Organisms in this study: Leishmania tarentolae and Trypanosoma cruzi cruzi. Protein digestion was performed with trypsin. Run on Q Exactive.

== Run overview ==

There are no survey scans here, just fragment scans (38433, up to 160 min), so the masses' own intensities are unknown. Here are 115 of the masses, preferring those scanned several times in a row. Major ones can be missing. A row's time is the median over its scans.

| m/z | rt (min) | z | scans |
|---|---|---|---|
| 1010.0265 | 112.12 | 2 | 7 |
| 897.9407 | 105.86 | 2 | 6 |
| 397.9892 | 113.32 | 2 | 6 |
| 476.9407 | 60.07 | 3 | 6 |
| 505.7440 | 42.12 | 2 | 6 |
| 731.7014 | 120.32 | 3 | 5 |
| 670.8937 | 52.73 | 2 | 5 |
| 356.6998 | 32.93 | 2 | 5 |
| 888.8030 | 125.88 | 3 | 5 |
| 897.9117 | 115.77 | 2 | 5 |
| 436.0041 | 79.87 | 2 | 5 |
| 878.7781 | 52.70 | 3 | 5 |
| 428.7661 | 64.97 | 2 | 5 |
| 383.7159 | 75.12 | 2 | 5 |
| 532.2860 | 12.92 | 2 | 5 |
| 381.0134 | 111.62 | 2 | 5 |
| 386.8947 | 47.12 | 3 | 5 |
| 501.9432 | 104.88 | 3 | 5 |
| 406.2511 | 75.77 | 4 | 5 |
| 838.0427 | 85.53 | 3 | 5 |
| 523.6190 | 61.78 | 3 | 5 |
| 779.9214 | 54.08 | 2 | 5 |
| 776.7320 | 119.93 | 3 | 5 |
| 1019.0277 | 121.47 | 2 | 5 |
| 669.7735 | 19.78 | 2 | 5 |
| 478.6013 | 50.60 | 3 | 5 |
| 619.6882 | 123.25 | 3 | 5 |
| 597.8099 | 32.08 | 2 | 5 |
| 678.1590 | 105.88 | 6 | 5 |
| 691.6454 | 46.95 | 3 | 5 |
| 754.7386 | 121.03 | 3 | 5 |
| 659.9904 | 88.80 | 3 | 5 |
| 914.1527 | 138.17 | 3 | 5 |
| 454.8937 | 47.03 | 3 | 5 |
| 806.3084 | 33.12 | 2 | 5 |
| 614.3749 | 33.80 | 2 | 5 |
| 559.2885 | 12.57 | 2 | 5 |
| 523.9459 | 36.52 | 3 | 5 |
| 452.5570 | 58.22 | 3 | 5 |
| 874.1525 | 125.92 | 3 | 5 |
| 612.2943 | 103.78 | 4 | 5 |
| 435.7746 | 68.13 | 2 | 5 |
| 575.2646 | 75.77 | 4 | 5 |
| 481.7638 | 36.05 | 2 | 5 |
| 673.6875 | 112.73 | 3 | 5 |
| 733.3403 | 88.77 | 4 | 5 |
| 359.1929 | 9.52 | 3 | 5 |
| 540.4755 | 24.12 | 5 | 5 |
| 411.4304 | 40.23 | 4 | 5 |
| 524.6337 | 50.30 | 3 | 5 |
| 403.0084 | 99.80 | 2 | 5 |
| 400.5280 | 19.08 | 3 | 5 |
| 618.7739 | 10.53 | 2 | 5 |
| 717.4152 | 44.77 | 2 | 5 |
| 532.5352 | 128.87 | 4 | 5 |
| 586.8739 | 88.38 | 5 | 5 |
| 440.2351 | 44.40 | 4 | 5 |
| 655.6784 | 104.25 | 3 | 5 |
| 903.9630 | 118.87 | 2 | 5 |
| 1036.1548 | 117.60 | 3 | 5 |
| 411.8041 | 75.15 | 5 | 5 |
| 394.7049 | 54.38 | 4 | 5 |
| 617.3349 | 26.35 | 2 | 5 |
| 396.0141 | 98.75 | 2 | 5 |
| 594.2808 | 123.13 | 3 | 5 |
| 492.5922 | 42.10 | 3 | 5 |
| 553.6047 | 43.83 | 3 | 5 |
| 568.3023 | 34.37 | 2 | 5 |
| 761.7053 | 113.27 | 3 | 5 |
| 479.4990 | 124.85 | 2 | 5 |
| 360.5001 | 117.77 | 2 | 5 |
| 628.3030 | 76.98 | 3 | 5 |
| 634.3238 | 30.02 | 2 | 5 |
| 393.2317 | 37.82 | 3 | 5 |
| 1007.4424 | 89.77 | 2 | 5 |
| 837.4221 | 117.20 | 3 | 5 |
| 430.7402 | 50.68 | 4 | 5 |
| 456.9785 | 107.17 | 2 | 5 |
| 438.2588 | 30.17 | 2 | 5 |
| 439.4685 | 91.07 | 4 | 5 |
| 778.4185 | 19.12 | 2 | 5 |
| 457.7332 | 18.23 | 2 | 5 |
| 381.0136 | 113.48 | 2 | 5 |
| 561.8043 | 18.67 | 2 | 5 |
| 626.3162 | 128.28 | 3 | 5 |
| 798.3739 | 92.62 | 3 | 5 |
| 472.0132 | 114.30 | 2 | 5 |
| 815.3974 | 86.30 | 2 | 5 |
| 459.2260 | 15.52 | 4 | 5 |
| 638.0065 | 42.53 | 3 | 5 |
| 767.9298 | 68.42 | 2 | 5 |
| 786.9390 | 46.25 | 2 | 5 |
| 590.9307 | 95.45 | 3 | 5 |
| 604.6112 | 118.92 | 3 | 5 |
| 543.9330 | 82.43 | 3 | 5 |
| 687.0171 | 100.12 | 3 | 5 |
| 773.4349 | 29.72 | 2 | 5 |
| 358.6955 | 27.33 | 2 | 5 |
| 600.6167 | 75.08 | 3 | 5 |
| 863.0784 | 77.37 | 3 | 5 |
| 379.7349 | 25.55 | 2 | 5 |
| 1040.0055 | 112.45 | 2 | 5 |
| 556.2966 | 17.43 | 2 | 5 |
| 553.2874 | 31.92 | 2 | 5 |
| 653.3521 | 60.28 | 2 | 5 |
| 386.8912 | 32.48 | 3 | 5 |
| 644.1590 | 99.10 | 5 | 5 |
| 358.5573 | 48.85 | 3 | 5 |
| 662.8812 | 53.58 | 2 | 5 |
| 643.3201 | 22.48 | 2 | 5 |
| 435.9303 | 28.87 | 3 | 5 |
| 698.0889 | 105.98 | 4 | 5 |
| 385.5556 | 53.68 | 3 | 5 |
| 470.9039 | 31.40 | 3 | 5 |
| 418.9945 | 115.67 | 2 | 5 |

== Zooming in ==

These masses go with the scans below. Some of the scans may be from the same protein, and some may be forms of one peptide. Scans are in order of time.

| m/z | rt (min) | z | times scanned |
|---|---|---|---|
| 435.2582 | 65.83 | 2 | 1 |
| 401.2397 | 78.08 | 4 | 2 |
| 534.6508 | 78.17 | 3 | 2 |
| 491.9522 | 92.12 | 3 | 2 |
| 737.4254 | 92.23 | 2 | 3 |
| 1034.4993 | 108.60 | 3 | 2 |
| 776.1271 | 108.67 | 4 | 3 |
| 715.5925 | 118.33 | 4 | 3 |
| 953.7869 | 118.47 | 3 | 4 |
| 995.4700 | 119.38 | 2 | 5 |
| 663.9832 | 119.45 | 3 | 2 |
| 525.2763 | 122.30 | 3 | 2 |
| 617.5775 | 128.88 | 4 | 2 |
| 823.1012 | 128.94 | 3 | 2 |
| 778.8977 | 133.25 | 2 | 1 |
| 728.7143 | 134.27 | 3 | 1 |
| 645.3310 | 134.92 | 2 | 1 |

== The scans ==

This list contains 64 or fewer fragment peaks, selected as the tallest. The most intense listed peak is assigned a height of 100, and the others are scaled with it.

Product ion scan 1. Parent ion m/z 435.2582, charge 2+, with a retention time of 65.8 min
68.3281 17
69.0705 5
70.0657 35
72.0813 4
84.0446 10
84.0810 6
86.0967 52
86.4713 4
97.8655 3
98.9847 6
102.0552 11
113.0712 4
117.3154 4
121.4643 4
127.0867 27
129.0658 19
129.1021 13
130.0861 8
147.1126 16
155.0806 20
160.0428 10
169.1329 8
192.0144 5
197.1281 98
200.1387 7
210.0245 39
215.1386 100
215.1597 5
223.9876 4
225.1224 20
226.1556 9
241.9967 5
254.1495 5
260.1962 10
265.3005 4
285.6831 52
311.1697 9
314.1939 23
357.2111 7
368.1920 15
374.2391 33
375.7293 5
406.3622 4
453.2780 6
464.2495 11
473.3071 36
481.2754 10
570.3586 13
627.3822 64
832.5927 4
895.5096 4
Rank 1: EIGPVNIK
Estimated probability: 99%
Lower-ranked matches: -
Protein: Uncharacterized protein (C3747_66g48, A0A2V2WQ24, Trypanosoma cruzi)
Matched peaks: 70.0657: Imm-P; 72.0813: Imm-V; 84.0446: Imm-E-H2O; 84.0810: Imm-K-NH3; 86.0967: Imm-L/I; 102.0552: a1; 127.0867: int GP-CO; 129.1021: y1-H2O; 130.0861: y1-NH3; 147.1126: y1; 155.0806: int GP; 169.1329: int PV-CO; 197.1281: int PV; 215.1386: a2; 225.1224: b2-H2O; 254.1495: int GPV; 260.1962: y2; 285.6831: y5(2+); 311.1697: int PVN; 314.1939: y6(2+); 357.2111: y3-NH3; 368.1920: int GPVN; 374.2391: y3; 473.3071: y4; 570.3586: y5; 627.3822: y6

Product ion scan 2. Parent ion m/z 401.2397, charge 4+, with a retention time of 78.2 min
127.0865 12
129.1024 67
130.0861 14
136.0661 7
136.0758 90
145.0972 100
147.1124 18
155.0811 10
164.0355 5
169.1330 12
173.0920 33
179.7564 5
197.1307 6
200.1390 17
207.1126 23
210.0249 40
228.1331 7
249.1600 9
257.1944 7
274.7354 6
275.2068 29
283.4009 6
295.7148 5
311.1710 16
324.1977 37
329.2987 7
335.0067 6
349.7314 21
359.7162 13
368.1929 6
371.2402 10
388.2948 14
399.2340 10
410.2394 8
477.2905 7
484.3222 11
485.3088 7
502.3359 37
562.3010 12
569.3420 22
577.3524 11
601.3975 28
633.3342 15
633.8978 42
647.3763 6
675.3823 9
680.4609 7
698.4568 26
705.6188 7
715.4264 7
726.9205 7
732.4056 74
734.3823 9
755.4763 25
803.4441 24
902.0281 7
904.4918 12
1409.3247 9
Rank 1: TAYLREIGPVNIKK
Estimated probability: 99%
Lower-ranked matches: -
Protein: Uncharacterized protein (C3747_66g48, A0A2V2WQ24, Trypanosoma cruzi)
Matched peaks: 129.1024: y1-H2O; 130.0861: y1-NH3; 136.0758: Imm-Y; 145.0972: a2; 147.1124: y1; 155.0811: b2-H2O; 173.0920: b2; 200.1390: int NI-CO; 228.1331: int NI; 275.2068: y2; 311.1710: int PVN; 349.7314: y6(2+); 368.1929: int GPVN; 388.2948: y3; 399.2340: int LRE; 477.2905: y12(3+); 484.3222: y4-H2O; 485.3088: y4-NH3; 502.3359: y4; 562.3010: int YLRE; 577.3524: y10(2+); 601.3975: y5; 633.8978: y11(2+); 698.4568: y6; 715.4264: y12(2+); 734.3823: b6; 755.4763: y7; 904.4918: b8

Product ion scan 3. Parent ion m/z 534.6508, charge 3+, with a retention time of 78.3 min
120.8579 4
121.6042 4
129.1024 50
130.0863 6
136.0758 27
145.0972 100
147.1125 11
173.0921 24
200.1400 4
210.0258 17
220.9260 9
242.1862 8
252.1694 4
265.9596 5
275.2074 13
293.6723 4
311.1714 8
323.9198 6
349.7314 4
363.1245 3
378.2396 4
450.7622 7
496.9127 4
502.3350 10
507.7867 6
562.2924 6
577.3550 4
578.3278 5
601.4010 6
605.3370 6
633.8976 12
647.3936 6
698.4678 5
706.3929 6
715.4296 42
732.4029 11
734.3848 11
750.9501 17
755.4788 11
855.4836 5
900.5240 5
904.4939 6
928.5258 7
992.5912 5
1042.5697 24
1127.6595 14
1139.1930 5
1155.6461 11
Same neutral mass as scan 2, at another charge and at about the same time. The peaks in common include that scan's y2, y4, y5, y6(2+), y7, y10(2+), y11(2+) and y12(2+).
Rank 1: TAYLREIGPVNIKK
Estimated probability: 99%
Lower-ranked matches: -
Protein: Uncharacterized protein (C3747_66g48, A0A2V2WQ24, Trypanosoma cruzi)
Matched peaks: 129.1024: y1-H2O; 130.0863: y1-NH3; 136.0758: Imm-Y; 145.0972: a2; 147.1125: y1; 173.0921: b2; 242.1862: int IK; 275.2074: y2; 311.1714: int PVN; 349.7314: y6(2+); 378.2396: y7(2+); 502.3350: y4; 577.3550: y10(2+); 601.4010: y5; 605.3370: b5; 633.8976: y11(2+); 706.3929: a6; 715.4296: y12(2+); 734.3848: b6; 750.9501: y13(2+); 755.4788: y7; 904.4939: b8

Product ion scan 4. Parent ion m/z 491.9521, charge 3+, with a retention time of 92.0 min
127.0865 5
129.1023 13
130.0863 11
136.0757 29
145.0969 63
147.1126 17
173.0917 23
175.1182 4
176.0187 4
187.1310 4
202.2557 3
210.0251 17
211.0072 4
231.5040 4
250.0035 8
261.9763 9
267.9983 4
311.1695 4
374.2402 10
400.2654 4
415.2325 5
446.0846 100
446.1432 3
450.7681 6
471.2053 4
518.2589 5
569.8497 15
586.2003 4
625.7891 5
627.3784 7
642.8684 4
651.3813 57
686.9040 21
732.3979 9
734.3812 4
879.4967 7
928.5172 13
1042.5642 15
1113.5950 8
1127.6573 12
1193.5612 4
Relative to scan 2, this peptide measures about 128.10 Da lighter. Shared peaks include that scan's b2, b6 and y1. Shifted by that mass, divided by the ion's charge: scan 2's y4 to 374.2402 (y3 here), y7 to 627.3784 (y6 here), y11(2+) to 569.8497 (y10(2+) here), y12(2+) to 651.3813 (y11(2+) here).
Rank 1: TAYLREIGPVNIK
Estimated probability: 99%
Lower-ranked matches: -
Protein: Uncharacterized protein (C3747_66g48, A0A2V2WQ24, Trypanosoma cruzi)
Matched peaks: 129.1023: y1-H2O; 130.0863: y1-NH3; 136.0757: Imm-Y; 145.0969: a2; 147.1126: y1; 173.0917: b2; 311.1695: int PVN; 374.2402: y3; 415.2325: b7-H2O(2+); 569.8497: y10(2+); 627.3784: y6; 642.8684: y11-NH3(2+); 651.3813: y11(2+); 686.9040: y12(2+); 734.3812: b6

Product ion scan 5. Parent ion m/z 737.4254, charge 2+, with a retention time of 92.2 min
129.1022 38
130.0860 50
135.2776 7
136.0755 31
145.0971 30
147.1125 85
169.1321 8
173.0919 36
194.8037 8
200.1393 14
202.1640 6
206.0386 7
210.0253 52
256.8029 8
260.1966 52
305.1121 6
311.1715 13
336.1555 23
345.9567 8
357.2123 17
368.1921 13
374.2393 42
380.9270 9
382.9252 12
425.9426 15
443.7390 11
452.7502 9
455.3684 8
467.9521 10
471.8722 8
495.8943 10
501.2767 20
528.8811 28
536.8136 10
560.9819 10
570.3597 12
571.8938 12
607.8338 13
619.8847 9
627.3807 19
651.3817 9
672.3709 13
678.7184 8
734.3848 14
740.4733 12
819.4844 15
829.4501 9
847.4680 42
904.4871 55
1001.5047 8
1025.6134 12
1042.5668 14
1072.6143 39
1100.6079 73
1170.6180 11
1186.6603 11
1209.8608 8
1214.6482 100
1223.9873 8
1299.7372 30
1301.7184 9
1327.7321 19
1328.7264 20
Same neutral mass as scan 4, in a different charge state and at about the same time. Recurring here: that scan's b2, b6, y1, y3, y6 and y11(2+).
Rank 1: TAYLREIGPVNIK
Estimated probability: 99%
Lower-ranked matches: -
Protein: Uncharacterized protein (C3747_66g48, A0A2V2WQ24, Trypanosoma cruzi)
Matched peaks: 129.1022: y1-H2O; 130.0860: y1-NH3; 136.0755: Imm-Y; 145.0971: a2; 147.1125: y1; 173.0919: b2; 260.1966: y2; 311.1715: int PVN; 336.1555: b3; 357.2123: y3-NH3; 368.1921: int GPVN; 374.2393: y3; 443.7390: b8-H2O(2+); 452.7502: b8(2+); 501.2767: b9(2+); 570.3597: y5; 607.8338: b11(2+); 627.3807: y6; 651.3817: y11(2+); 734.3848: b6; 740.4733: y7; 829.4501: b7-H2O; 847.4680: b7; 904.4871: b8; 1025.6134: y9; 1072.6143: a10; 1100.6079: b10; 1186.6603: a11; 1214.6482: b11; 1299.7372: a12; 1327.7321: b12; 1328.7264: b12 M+1

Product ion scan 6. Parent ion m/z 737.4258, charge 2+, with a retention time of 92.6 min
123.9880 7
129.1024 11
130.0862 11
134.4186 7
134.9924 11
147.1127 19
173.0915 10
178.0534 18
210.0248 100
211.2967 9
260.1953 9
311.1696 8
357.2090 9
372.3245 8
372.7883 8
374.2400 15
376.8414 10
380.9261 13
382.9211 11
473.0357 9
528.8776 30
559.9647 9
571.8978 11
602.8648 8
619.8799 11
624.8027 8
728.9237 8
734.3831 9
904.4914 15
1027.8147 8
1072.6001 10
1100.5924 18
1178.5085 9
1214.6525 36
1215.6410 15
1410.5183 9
The same precursor as scan 5 and at about the same time. Shared peaks include that scan's b2, b6, b8, b11, y1, y2 and y3.
Rank 1: TAYLREIGPVNIK
Estimated probability: 99%
Lower-ranked matches: -
Protein: Uncharacterized protein (C3747_66g48, A0A2V2WQ24, Trypanosoma cruzi)
Matched peaks: 129.1024: y1-H2O; 130.0862: y1-NH3; 147.1127: y1; 173.0915: b2; 260.1953: y2; 311.1696: int PVN; 357.2090: y3-NH3; 374.2400: y3; 734.3831: b6; 904.4914: b8; 1214.6525: b11

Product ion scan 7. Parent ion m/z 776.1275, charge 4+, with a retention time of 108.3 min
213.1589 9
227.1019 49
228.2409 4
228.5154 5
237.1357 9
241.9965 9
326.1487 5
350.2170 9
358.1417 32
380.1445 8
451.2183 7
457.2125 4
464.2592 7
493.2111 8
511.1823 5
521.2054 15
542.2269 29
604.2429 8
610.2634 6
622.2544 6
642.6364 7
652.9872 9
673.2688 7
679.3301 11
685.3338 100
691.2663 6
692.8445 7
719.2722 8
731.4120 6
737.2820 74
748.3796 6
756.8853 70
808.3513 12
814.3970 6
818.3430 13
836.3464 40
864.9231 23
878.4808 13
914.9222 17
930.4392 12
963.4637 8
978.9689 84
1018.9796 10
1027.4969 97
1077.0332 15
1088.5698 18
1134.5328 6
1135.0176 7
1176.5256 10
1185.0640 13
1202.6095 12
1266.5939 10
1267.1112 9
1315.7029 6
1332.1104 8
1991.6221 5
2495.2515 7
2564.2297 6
Rank 1: VIPEMYTDVPPMTDPERHDFSNIRNK
Estimated probability: 99%
Lower-ranked matches: -
Protein: Uncharacterized protein (C3747_66g48, A0A2V2WQ24, Trypanosoma cruzi)
Matched peaks: 213.1589: b2; 227.1019: int PE; 358.1417: int PEM; 380.1445: int YTD; 511.1823: int MYTD; 521.2054: int PEMY; 542.2269: int PPMTD; 622.2544: int PEMYT; 652.9872: y16(3+); 685.3338: y17(3+); 731.4120: y6; 737.2820: int PEMYTD; 748.3796: y12-NH3(2+); 756.8853: y12(2+); 814.3970: y13(2+); 864.9231: y14(2+); 878.4808: y7; 930.4392: y15(2+); 978.9689: y16(2+); 1018.9796: y17-NH3(2+); 1027.4969: y17(2+); 1077.0332: y18(2+); 1134.5328: y19(2+); 1185.0640: y20(2+); 1266.5939: y21(2+); 1332.1104: y22(2+)

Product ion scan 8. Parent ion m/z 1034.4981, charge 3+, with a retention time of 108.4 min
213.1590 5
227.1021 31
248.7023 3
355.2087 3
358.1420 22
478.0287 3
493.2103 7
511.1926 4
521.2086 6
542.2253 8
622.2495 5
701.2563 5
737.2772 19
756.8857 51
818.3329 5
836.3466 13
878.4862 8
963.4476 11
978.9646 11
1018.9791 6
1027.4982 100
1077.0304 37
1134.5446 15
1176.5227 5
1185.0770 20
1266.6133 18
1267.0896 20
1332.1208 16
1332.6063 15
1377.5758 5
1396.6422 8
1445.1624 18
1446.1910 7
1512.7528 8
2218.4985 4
Same neutral mass as scan 7, at another charge and at about the same time. Shared peaks include scan 7's y12(2+), y16(2+), y17(2+), y18(2+), y19(2+), y20(2+), y21(2+) and y22(2+).
Rank 1: VIPEMYTDVPPMTDPERHDFSNIRNK
Estimated probability: 90%
Lower-ranked matches: -
Protein: Uncharacterized protein (C3747_66g48, A0A2V2WQ24, Trypanosoma cruzi)
Matched peaks: 213.1590: b2; 227.1021: int PE; 358.1420: int PEM; 521.2086: int PEMY; 542.2253: int PPMTD; 622.2495: int PEMYT; 737.2772: int PEMYTD; 756.8857: y12(2+); 878.4862: y7; 978.9646: y16(2+); 1018.9791: y17-NH3(2+); 1027.4982: y17(2+); 1077.0304: y18(2+); 1134.5446: y19(2+); 1185.0770: y20(2+); 1266.6133: y21(2+); 1332.1208: y22(2+); 1396.6422: y23(2+); 1445.1624: y24(2+); 1512.7528: y12

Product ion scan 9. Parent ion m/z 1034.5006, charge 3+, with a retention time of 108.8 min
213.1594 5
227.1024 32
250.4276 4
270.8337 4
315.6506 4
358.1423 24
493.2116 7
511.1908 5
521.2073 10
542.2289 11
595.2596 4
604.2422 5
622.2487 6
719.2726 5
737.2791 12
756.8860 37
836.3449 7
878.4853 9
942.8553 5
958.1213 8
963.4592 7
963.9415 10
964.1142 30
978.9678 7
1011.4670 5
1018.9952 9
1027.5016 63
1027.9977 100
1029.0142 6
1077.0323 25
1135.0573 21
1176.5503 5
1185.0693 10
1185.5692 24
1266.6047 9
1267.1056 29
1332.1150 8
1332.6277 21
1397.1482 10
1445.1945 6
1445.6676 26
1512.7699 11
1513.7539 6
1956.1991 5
Same neutral mass as scan 7, at another charge and at about the same time. Shared peaks include that scan's y7, y12(2+), y16(2+), y17(2+), y18(2+), y20(2+), y21(2+) and y22(2+).
Rank 1: VIPEMYTDVPPMTDPERHDFSNIRNK
Estimated probability: 90%
Lower-ranked matches: -
Protein: Uncharacterized protein (C3747_66g48, A0A2V2WQ24, Trypanosoma cruzi)
Matched peaks: 213.1594: b2; 358.1423: int PEM; 521.2073: int PEMY; 542.2289: int PPMTD; 737.2791: int PEMYTD; 756.8860: y12(2+); 878.4853: y7; 978.9678: y16(2+); 1018.9952: y17-NH3(2+); 1027.5016: y17(2+); 1027.9977: y17(2+) M+1; 1077.0323: y18(2+); 1176.5503: y20-NH3(2+); 1185.0693: y20(2+); 1185.5692: y20(2+) M+1; 1266.6047: y21(2+); 1332.1150: y22(2+); 1332.6277: y22(2+) M+1; 1512.7699: y12

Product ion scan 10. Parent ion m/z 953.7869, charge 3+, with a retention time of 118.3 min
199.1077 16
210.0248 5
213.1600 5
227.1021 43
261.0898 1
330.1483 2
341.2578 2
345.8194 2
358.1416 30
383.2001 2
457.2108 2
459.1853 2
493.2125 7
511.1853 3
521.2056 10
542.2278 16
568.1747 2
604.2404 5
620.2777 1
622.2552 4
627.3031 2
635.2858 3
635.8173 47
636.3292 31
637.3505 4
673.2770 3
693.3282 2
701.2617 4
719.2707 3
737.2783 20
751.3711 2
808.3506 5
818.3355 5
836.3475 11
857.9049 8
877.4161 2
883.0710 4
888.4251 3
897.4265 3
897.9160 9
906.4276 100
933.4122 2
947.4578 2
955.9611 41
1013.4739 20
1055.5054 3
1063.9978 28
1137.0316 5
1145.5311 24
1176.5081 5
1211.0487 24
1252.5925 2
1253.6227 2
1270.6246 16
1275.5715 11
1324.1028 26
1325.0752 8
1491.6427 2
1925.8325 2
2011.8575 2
Against scan 8, the neutral mass is about 242.13 Da lighter. The peaks in common include scan 8's b2. Moved by the same mass, divided by the ion's charge: scan 8's y12 to 1270.6246 (y10 here), y12(2+) to 635.8173 (y10(2+) here), y16(2+) to 857.9049 (y14(2+) here), y17(2+) to 906.4276 (y15(2+) here), y18(2+) to 955.9611 (y16(2+) here).
Rank 1: VIPEMYTDVPPMTDPERHDFSNIR
Estimated probability: 99%
Lower-ranked matches: -
Protein: Uncharacterized protein (C3747_66g48, A0A2V2WQ24, Trypanosoma cruzi)
Matched peaks: 199.1077: int PE-CO; 213.1600: b2; 227.1021: int PE; 261.0898: int EM; 330.1483: int PMT; 358.1416: int PEM; 383.2001: int PER; 511.1853: int MYTD; 521.2056: int PEMY; 542.2278: int PPMTD; 622.2552: int PEMYT; 627.3031: y10-NH3(2+); 635.2858: int PERHD; 635.8173: y10(2+); 693.3282: y11(2+); 737.2783: int PEMYTD; 751.3711: y6; 857.9049: y14(2+); 883.0710: y22(3+); 888.4251: y7; 897.4265: y15-H2O(2+); 897.9160: y15-NH3(2+); 906.4276: y15(2+); 955.9611: y16(2+); 1013.4739: y17(2+); 1063.9978: y18(2+); 1145.5311: y19(2+); 1211.0487: y20(2+); 1270.6246: y10; 1275.5715: y21(2+); 1324.1028: y22(2+)

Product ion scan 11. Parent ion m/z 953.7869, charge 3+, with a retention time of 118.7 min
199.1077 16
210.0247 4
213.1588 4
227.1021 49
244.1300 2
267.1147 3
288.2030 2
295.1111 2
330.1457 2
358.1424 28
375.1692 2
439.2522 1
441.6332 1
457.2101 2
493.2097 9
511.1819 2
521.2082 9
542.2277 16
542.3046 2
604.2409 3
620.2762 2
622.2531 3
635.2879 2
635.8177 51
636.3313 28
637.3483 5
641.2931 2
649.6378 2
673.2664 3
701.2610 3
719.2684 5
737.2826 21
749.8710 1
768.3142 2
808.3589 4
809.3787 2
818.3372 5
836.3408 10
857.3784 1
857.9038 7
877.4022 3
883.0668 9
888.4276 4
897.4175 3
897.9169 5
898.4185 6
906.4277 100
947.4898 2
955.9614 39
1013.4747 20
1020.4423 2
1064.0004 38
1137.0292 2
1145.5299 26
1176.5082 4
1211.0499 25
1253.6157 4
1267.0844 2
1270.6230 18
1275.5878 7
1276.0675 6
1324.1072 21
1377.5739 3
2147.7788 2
The same precursor as scan 10 and at about the same time. Shared peaks include scan 10's y16(2+), y17(2+), y18(2+), y19(2+), y20(2+), y21(2+), y22(2+) and y22(3+).
Rank 1: VIPEMYTDVPPMTDPERHDFSNIR
Estimated probability: 99%
Lower-ranked matches: -
Protein: Uncharacterized protein (C3747_66g48, A0A2V2WQ24, Trypanosoma cruzi)
Matched peaks: 199.1077: int PE-CO; 213.1588: b2; 227.1021: int PE; 267.1147: int MY-CO; 288.2030: y2; 295.1111: int MY; 330.1457: int PMT; 358.1424: int PEM; 439.2522: b4; 511.1819: int MYTD; 521.2082: int PEMY; 542.2277: int PPMTD; 622.2531: int PEMYT; 635.2879: int PERHD; 635.8177: y10(2+); 737.2826: int PEMYTD; 809.3787: y13(2+); 857.9038: y14(2+); 883.0668: y22(3+); 888.4276: y7; 897.4175: y15-H2O(2+); 897.9169: y15-NH3(2+); 898.4185: y15-NH3(2+) M+1; 906.4277: y15(2+); 955.9614: y16(2+); 1013.4747: y17(2+); 1064.0004: y18(2+); 1137.0292: y19-NH3(2+); 1145.5299: y19(2+); 1211.0499: y20(2+); 1253.6157: y10-NH3; 1270.6230: y10; 1275.5878: y21(2+); 1324.1072: y22(2+)

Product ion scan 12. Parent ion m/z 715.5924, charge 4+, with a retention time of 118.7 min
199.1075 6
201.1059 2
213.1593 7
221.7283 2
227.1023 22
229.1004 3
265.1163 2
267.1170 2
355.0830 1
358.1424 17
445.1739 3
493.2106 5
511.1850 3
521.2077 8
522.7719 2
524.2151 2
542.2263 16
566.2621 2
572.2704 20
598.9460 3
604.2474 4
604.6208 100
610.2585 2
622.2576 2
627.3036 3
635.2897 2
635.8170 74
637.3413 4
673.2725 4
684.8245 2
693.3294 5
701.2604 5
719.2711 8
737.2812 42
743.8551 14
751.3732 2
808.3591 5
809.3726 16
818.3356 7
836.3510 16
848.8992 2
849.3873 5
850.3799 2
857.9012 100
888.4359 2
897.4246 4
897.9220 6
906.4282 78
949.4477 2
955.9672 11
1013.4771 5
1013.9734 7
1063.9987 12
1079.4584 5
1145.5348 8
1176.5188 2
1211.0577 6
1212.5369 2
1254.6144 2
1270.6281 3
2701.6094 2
The same neutral mass as scan 10, in a different charge state and at about the same time. The peaks in common include scan 10's y10(2+), y11(2+), y14(2+), y15(2+), y16(2+), y17(2+), y18(2+) and y20(2+).
Rank 1: VIPEMYTDVPPMTDPERHDFSNIR
Estimated probability: 99%
Lower-ranked matches: -
Protein: Uncharacterized protein (C3747_66g48, A0A2V2WQ24, Trypanosoma cruzi)
Matched peaks: 199.1075: int PE-CO; 201.1059: int PM-CO; 213.1593: b2; 227.1023: int PE; 229.1004: int PM; 265.1163: int YT; 358.1424: int PEM; 445.1739: int PMTD; 511.1850: int MYTD; 521.2077: int PEMY; 522.7719: y8(2+); 542.2263: int PPMTD; 572.2704: y14(3+); 604.6208: y15(3+); 622.2576: int PEMYT; 627.3036: y10-NH3(2+); 635.2897: int PERHD; 635.8170: y10(2+); 684.8245: y11-NH3(2+); 693.3294: y11(2+); 737.2812: int PEMYTD; 743.8551: y12(2+); 751.3732: y6; 809.3726: y13(2+); 848.8992: y14-H2O(2+); 849.3873: y14-NH3(2+); 857.9012: y14(2+); 888.4359: y7; 897.4246: y15-H2O(2+); 897.9220: y15-NH3(2+); 906.4282: y15(2+); 955.9672: y16(2+); 1013.4771: y17(2+); 1013.9734: y17(2+) M+1; 1063.9987: y18(2+); 1211.0577: y20(2+); 1270.6281: y10

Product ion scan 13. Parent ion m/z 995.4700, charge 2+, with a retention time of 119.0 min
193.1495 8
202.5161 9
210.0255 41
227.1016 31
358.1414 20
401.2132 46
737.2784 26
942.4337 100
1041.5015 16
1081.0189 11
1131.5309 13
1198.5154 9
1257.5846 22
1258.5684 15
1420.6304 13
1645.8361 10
Rank 1: VIPEMYTDVPPMTDPER
Estimated probability: 90%
Lower-ranked matches: -
Protein: Uncharacterized protein (C3747_66g48, A0A2V2WQ24, Trypanosoma cruzi)
Matched peaks: 227.1016: int PE; 358.1414: int PEM; 401.2132: y3; 737.2784: int PEMYTD; 942.4337: y8; 1041.5015: y9; 1257.5846: y11; 1420.6304: y12

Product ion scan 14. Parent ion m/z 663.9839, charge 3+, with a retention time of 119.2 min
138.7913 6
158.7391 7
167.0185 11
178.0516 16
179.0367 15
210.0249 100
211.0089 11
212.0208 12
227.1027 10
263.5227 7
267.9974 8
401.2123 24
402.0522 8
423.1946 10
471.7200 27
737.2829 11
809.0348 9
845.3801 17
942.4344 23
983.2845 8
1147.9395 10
Compared with scan 10, this peptide measures about 869.41 Da lighter. Shifted by that mass, divided by the ion's charge: scan 10's y10 to 401.2123 (y3 here), y14(2+) to 423.1946 (y7(2+) here), y15(2+) to 471.7200 (y8(2+) here).
Rank 1: VIPEMYTDVPPMTDPER
Estimated probability: 60%
Lower-ranked matches: -
Protein: Uncharacterized protein (C3747_66g48, A0A2V2WQ24, Trypanosoma cruzi), if the peptide is right
Matched peaks: 401.2123: y3; 423.1946: y7(2+); 471.7200: y8(2+); 737.2829: int PEMYTD; 845.3801: y7; 942.4344: y8

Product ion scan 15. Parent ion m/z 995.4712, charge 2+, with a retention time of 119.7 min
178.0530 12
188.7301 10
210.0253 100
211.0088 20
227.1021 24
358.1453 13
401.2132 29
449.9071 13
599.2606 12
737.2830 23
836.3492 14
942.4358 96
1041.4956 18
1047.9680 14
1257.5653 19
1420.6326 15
The same precursor as scan 13. Recurring here: scan 13's y3, y8, y9, y11 and y12.
Rank 1: VIPEMYTDVPPMTDPER
Estimated probability: 90%
Lower-ranked matches: -
Protein: Uncharacterized protein (C3747_66g48, A0A2V2WQ24, Trypanosoma cruzi)
Matched peaks: 227.1021: int PE; 401.2132: y3; 942.4358: y8; 1041.4956: y9; 1257.5653: y11; 1420.6326: y12

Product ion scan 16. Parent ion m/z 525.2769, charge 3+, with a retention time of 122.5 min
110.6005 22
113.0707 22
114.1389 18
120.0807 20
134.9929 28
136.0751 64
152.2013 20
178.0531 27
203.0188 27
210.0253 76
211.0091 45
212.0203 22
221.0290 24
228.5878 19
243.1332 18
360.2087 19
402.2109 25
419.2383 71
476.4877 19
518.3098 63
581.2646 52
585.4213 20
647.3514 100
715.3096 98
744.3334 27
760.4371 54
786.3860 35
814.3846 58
Rank 1: QRDWEVIEVPFR
Estimated probability: 90%
Lower-ranked matches: -
Protein: Uncharacterized protein (C3747_66g48, A0A2V2WQ24, Trypanosoma cruzi)
Matched peaks: 120.0807: Imm-F; 243.1332: int IE; 402.2109: y3-NH3; 419.2383: y3; 518.3098: y4; 647.3514: y5; 715.3096: b5; 760.4371: y6; 786.3860: a6; 814.3846: b6

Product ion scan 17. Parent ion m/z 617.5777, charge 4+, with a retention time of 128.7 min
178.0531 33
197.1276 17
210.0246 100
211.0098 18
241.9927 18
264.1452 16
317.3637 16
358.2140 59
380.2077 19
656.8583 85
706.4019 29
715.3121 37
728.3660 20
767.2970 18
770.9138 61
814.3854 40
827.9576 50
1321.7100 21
Rank 1: QRDWEVIEVPFRLAPAEQQR
Estimated probability: 90%
Lower-ranked matches: -
Protein: Uncharacterized protein (C3747_66g48, A0A2V2WQ24, Trypanosoma cruzi)
Matched peaks: 197.1276: int VP; 656.8583: y11(2+); 706.4019: y12(2+); 715.3121: b5; 728.3660: y6; 770.9138: y13(2+); 814.3854: b6

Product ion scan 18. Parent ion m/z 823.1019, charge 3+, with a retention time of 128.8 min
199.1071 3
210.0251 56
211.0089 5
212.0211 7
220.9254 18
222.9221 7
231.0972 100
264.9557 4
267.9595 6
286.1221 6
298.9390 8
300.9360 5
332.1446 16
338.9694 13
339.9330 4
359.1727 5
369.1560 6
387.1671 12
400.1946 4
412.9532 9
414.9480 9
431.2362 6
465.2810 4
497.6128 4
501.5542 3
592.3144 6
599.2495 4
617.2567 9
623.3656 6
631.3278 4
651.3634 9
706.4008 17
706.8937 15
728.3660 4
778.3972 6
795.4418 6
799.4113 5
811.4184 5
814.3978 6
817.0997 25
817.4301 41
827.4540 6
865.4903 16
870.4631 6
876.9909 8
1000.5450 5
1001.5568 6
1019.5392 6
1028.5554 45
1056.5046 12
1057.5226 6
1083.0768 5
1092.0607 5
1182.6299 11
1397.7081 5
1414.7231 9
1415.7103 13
The same neutral mass as scan 17, in a different charge state and at about the same time. Recurring here: that scan's b6, y6 and y12(2+).
Rank 1: QRDWEVIEVPFRLAPAEQQR
Estimated probability: 99%
Lower-ranked matches: -
Protein: Uncharacterized protein (C3747_66g48, A0A2V2WQ24, Trypanosoma cruzi)
Matched peaks: 400.1946: b3; 431.2362: y3; 631.3278: y5; 706.4008: y12(2+); 728.3660: y6; 778.3972: b12(2+); 799.4113: y7; 814.3978: b6; 817.0997: prec-H2O(3+); 817.4301: prec-NH3(3+); 827.4540: y14(2+); 870.4631: b14(2+); 876.9909: y15(2+); 1056.5046: b8; 1083.0768: b18(2+); 1092.0607: y18(2+)
Probably mixed in: FLGPHVTLYPGMTPD (2+, m/z 822.91): 231.0972: y2; 332.1446: y3; 617.2567: y6; 651.3634: b6; 865.4903: b8; 1028.5554: b9; 1182.6299: b11; 1414.7231: b13

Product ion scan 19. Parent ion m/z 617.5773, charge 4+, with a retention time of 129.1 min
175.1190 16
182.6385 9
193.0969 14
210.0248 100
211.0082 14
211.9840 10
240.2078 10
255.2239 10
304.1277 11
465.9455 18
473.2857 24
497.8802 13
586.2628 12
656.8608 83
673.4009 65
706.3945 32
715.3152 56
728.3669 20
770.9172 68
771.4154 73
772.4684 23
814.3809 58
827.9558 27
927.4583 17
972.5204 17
Same precursor as scan 17 and at about the same time. Shared peaks include that scan's b5, b6, y6, y11(2+), y12(2+) and y13(2+).
Rank 1: QRDWEVIEVPFRLAPAEQQR
Estimated probability: 90%
Lower-ranked matches: -
Protein: Uncharacterized protein (C3747_66g48, A0A2V2WQ24, Trypanosoma cruzi)
Matched peaks: 175.1190: y1; 586.2628: b4; 656.8608: y11(2+); 706.3945: y12(2+); 715.3152: b5; 728.3669: y6; 770.9172: y13(2+); 771.4154: y13(2+) M+1; 814.3809: b6; 927.4583: b7

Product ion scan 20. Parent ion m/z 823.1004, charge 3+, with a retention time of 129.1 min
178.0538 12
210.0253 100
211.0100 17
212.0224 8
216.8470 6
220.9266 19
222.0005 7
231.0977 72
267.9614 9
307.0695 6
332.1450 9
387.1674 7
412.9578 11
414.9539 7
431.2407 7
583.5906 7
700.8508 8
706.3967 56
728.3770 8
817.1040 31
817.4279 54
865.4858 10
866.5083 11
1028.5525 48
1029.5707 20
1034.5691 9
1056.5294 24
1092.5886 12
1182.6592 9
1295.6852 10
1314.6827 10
The same precursor as scan 18 and at about the same time. Recurring here: scan 18's y3, y6 and y12(2+).
Rank 1: QRDWEVIEVPFRLAPAEQQR
Estimated probability: 60%
Lower-ranked matches: -
Protein: Uncharacterized protein (C3747_66g48, A0A2V2WQ24, Trypanosoma cruzi), if the peptide is right
Matched peaks: 431.2407: y3; 706.3967: y12(2+); 728.3770: y6; 817.1040: prec-H2O(3+); 817.4279: prec-NH3(3+); 1034.5691: y17(2+); 1056.5294: b8; 1295.6852: y11-NH3

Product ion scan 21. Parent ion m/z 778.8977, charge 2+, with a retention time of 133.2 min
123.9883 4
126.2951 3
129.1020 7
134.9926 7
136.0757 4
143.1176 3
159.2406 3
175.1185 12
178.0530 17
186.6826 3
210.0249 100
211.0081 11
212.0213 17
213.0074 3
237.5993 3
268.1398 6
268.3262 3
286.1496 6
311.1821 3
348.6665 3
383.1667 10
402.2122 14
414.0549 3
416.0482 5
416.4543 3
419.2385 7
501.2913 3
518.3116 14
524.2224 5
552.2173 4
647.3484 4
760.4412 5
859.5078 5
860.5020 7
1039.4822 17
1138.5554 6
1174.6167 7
Against scan 16, this peptide measures about 17.03 Da lighter. Shared peaks include scan 16's y3, y4, y5 and y6.
Rank 1: (-17.03)-QRDWEVIEVPFR
Estimated probability: 99%
Lower-ranked matches: -
Protein: Uncharacterized protein (C3747_66g48, A0A2V2WQ24, Trypanosoma cruzi)
Matched peaks: 175.1185: y1; 268.1398: b2; 383.1667: b3; 402.2122: y3-NH3; 419.2385: y3; 518.3116: y4; 552.2173: b4-NH3; 647.3484: y5; 760.4412: y6; 859.5078: y7; 1039.4822: b8; 1138.5554: b9; 1174.6167: y9

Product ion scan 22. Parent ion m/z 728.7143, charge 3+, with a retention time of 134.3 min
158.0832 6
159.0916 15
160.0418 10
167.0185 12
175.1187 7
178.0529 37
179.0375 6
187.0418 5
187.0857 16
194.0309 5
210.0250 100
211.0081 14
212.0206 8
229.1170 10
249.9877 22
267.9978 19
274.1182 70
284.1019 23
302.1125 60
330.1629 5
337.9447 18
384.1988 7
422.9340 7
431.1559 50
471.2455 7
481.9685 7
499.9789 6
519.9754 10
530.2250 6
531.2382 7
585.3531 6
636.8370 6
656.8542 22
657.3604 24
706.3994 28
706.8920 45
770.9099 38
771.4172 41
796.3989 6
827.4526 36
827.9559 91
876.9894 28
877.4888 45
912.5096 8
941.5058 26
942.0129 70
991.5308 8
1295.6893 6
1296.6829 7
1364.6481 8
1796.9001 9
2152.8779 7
Rank 1: DWEVIEVPFRLAPAEQQR with an M+1 precursor
Estimated probability: 90%
Lower-ranked matches: -
Protein: Uncharacterized protein (C3747_66g48, A0A2V2WQ24, Trypanosoma cruzi)
Matched peaks: 159.0916: Imm-W; 175.1187: y1; 274.1182: a2; 284.1019: b2-H2O; 302.1125: b2; 431.1559: b3; 471.2455: int EVIE; 530.2250: b4; 585.3531: int PFRLA; 656.8542: y11(2+); 657.3604: y11(2+) M+1; 706.3994: y12(2+); 770.9099: y13(2+); 771.4172: y13(2+) M+1; 827.4526: y14(2+); 827.9559: y14(2+) M+1; 876.9894: y15(2+); 877.4888: y15(2+) M+1; 941.5058: y16(2+); 942.0129: y16(2+) M+1; 1295.6893: y11-NH3; 1296.6829: y11-NH3 M+1

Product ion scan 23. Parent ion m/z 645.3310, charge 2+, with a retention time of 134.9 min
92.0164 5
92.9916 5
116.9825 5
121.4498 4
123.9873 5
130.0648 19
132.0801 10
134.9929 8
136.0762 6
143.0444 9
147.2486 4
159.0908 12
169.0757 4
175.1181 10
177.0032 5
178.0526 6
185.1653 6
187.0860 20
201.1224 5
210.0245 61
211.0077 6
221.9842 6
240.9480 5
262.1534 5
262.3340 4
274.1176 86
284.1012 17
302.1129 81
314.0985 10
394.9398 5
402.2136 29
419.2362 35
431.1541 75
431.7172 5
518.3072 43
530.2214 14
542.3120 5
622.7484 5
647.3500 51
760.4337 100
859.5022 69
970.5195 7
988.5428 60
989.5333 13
Compared with scan 16, the neutral mass is about 284.16 Da lighter. The peaks in common include that scan's y3, y4, y5 and y6. Shifted by that mass: scan 16's b5 to 431.1541 (b3 here), b6 to 530.2214 (b4 here).
Rank 1: DWEVIEVPFR
Estimated probability: 99%
Lower-ranked matches: -
Protein: Uncharacterized protein (C3747_66g48, A0A2V2WQ24, Trypanosoma cruzi)
Matched peaks: 159.0908: Imm-W; 175.1181: y1; 274.1176: a2; 284.1012: b2-H2O; 302.1129: b2; 402.2136: y3-NH3; 419.2362: y3; 431.1541: b3; 518.3072: y4; 530.2214: b4; 647.3500: y5; 760.4337: y6; 859.5022: y7; 988.5428: y8

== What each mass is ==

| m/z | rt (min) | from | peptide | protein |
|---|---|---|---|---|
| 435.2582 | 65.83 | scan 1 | EIGPVNIK | Uncharacterized protein (A0A2V2WQ24) |
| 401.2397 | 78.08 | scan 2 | TAYLREIGPVNIKK | Uncharacterized protein (A0A2V2WQ24) |
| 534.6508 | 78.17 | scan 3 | TAYLREIGPVNIKK | Uncharacterized protein (A0A2V2WQ24) |
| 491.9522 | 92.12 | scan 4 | TAYLREIGPVNIK | Uncharacterized protein (A0A2V2WQ24) |
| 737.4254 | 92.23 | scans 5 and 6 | TAYLREIGPVNIK | Uncharacterized protein (A0A2V2WQ24) |
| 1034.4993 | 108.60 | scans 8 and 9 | VIPEMYTDVPPMTDPERHDFSNIRNK | Uncharacterized protein (A0A2V2WQ24) |
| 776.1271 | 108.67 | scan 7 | VIPEMYTDVPPMTDPERHDFSNIRNK | Uncharacterized protein (A0A2V2WQ24) |
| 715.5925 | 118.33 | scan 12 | VIPEMYTDVPPMTDPERHDFSNIR | Uncharacterized protein (A0A2V2WQ24) |
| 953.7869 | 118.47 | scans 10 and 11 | VIPEMYTDVPPMTDPERHDFSNIR | Uncharacterized protein (A0A2V2WQ24) |
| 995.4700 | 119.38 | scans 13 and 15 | VIPEMYTDVPPMTDPER | Uncharacterized protein (A0A2V2WQ24) |
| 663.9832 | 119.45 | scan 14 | VIPEMYTDVPPMTDPER (uncertain) | Uncharacterized protein (A0A2V2WQ24), if the peptide is right |
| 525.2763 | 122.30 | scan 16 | QRDWEVIEVPFR | Uncharacterized protein (A0A2V2WQ24) |
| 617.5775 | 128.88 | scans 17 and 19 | QRDWEVIEVPFRLAPAEQQR | Uncharacterized protein (A0A2V2WQ24) |
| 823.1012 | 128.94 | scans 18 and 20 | QRDWEVIEVPFRLAPAEQQR | Uncharacterized protein (A0A2V2WQ24) |
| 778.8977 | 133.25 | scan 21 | (-17.03)-QRDWEVIEVPFR | Uncharacterized protein (A0A2V2WQ24) |
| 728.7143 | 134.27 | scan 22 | DWEVIEVPFRLAPAEQQR with an M+1 precursor | Uncharacterized protein (A0A2V2WQ24) |
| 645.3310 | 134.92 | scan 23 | DWEVIEVPFR | Uncharacterized protein (A0A2V2WQ24) |

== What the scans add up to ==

- Scans 1, 2, 3, 4, 5, 6, 7, 8, 9, 10, 11, 12, 13, 15, 16, 17, 18, 19, 21, 22 and 23: 10 peptides of Uncharacterized protein (C3747_66g48, A0A2V2WQ24, Trypanosoma cruzi). These scans cover residues 60-73 and 104-149 of its 186 residues. Scans 14 and 20 may belong here too.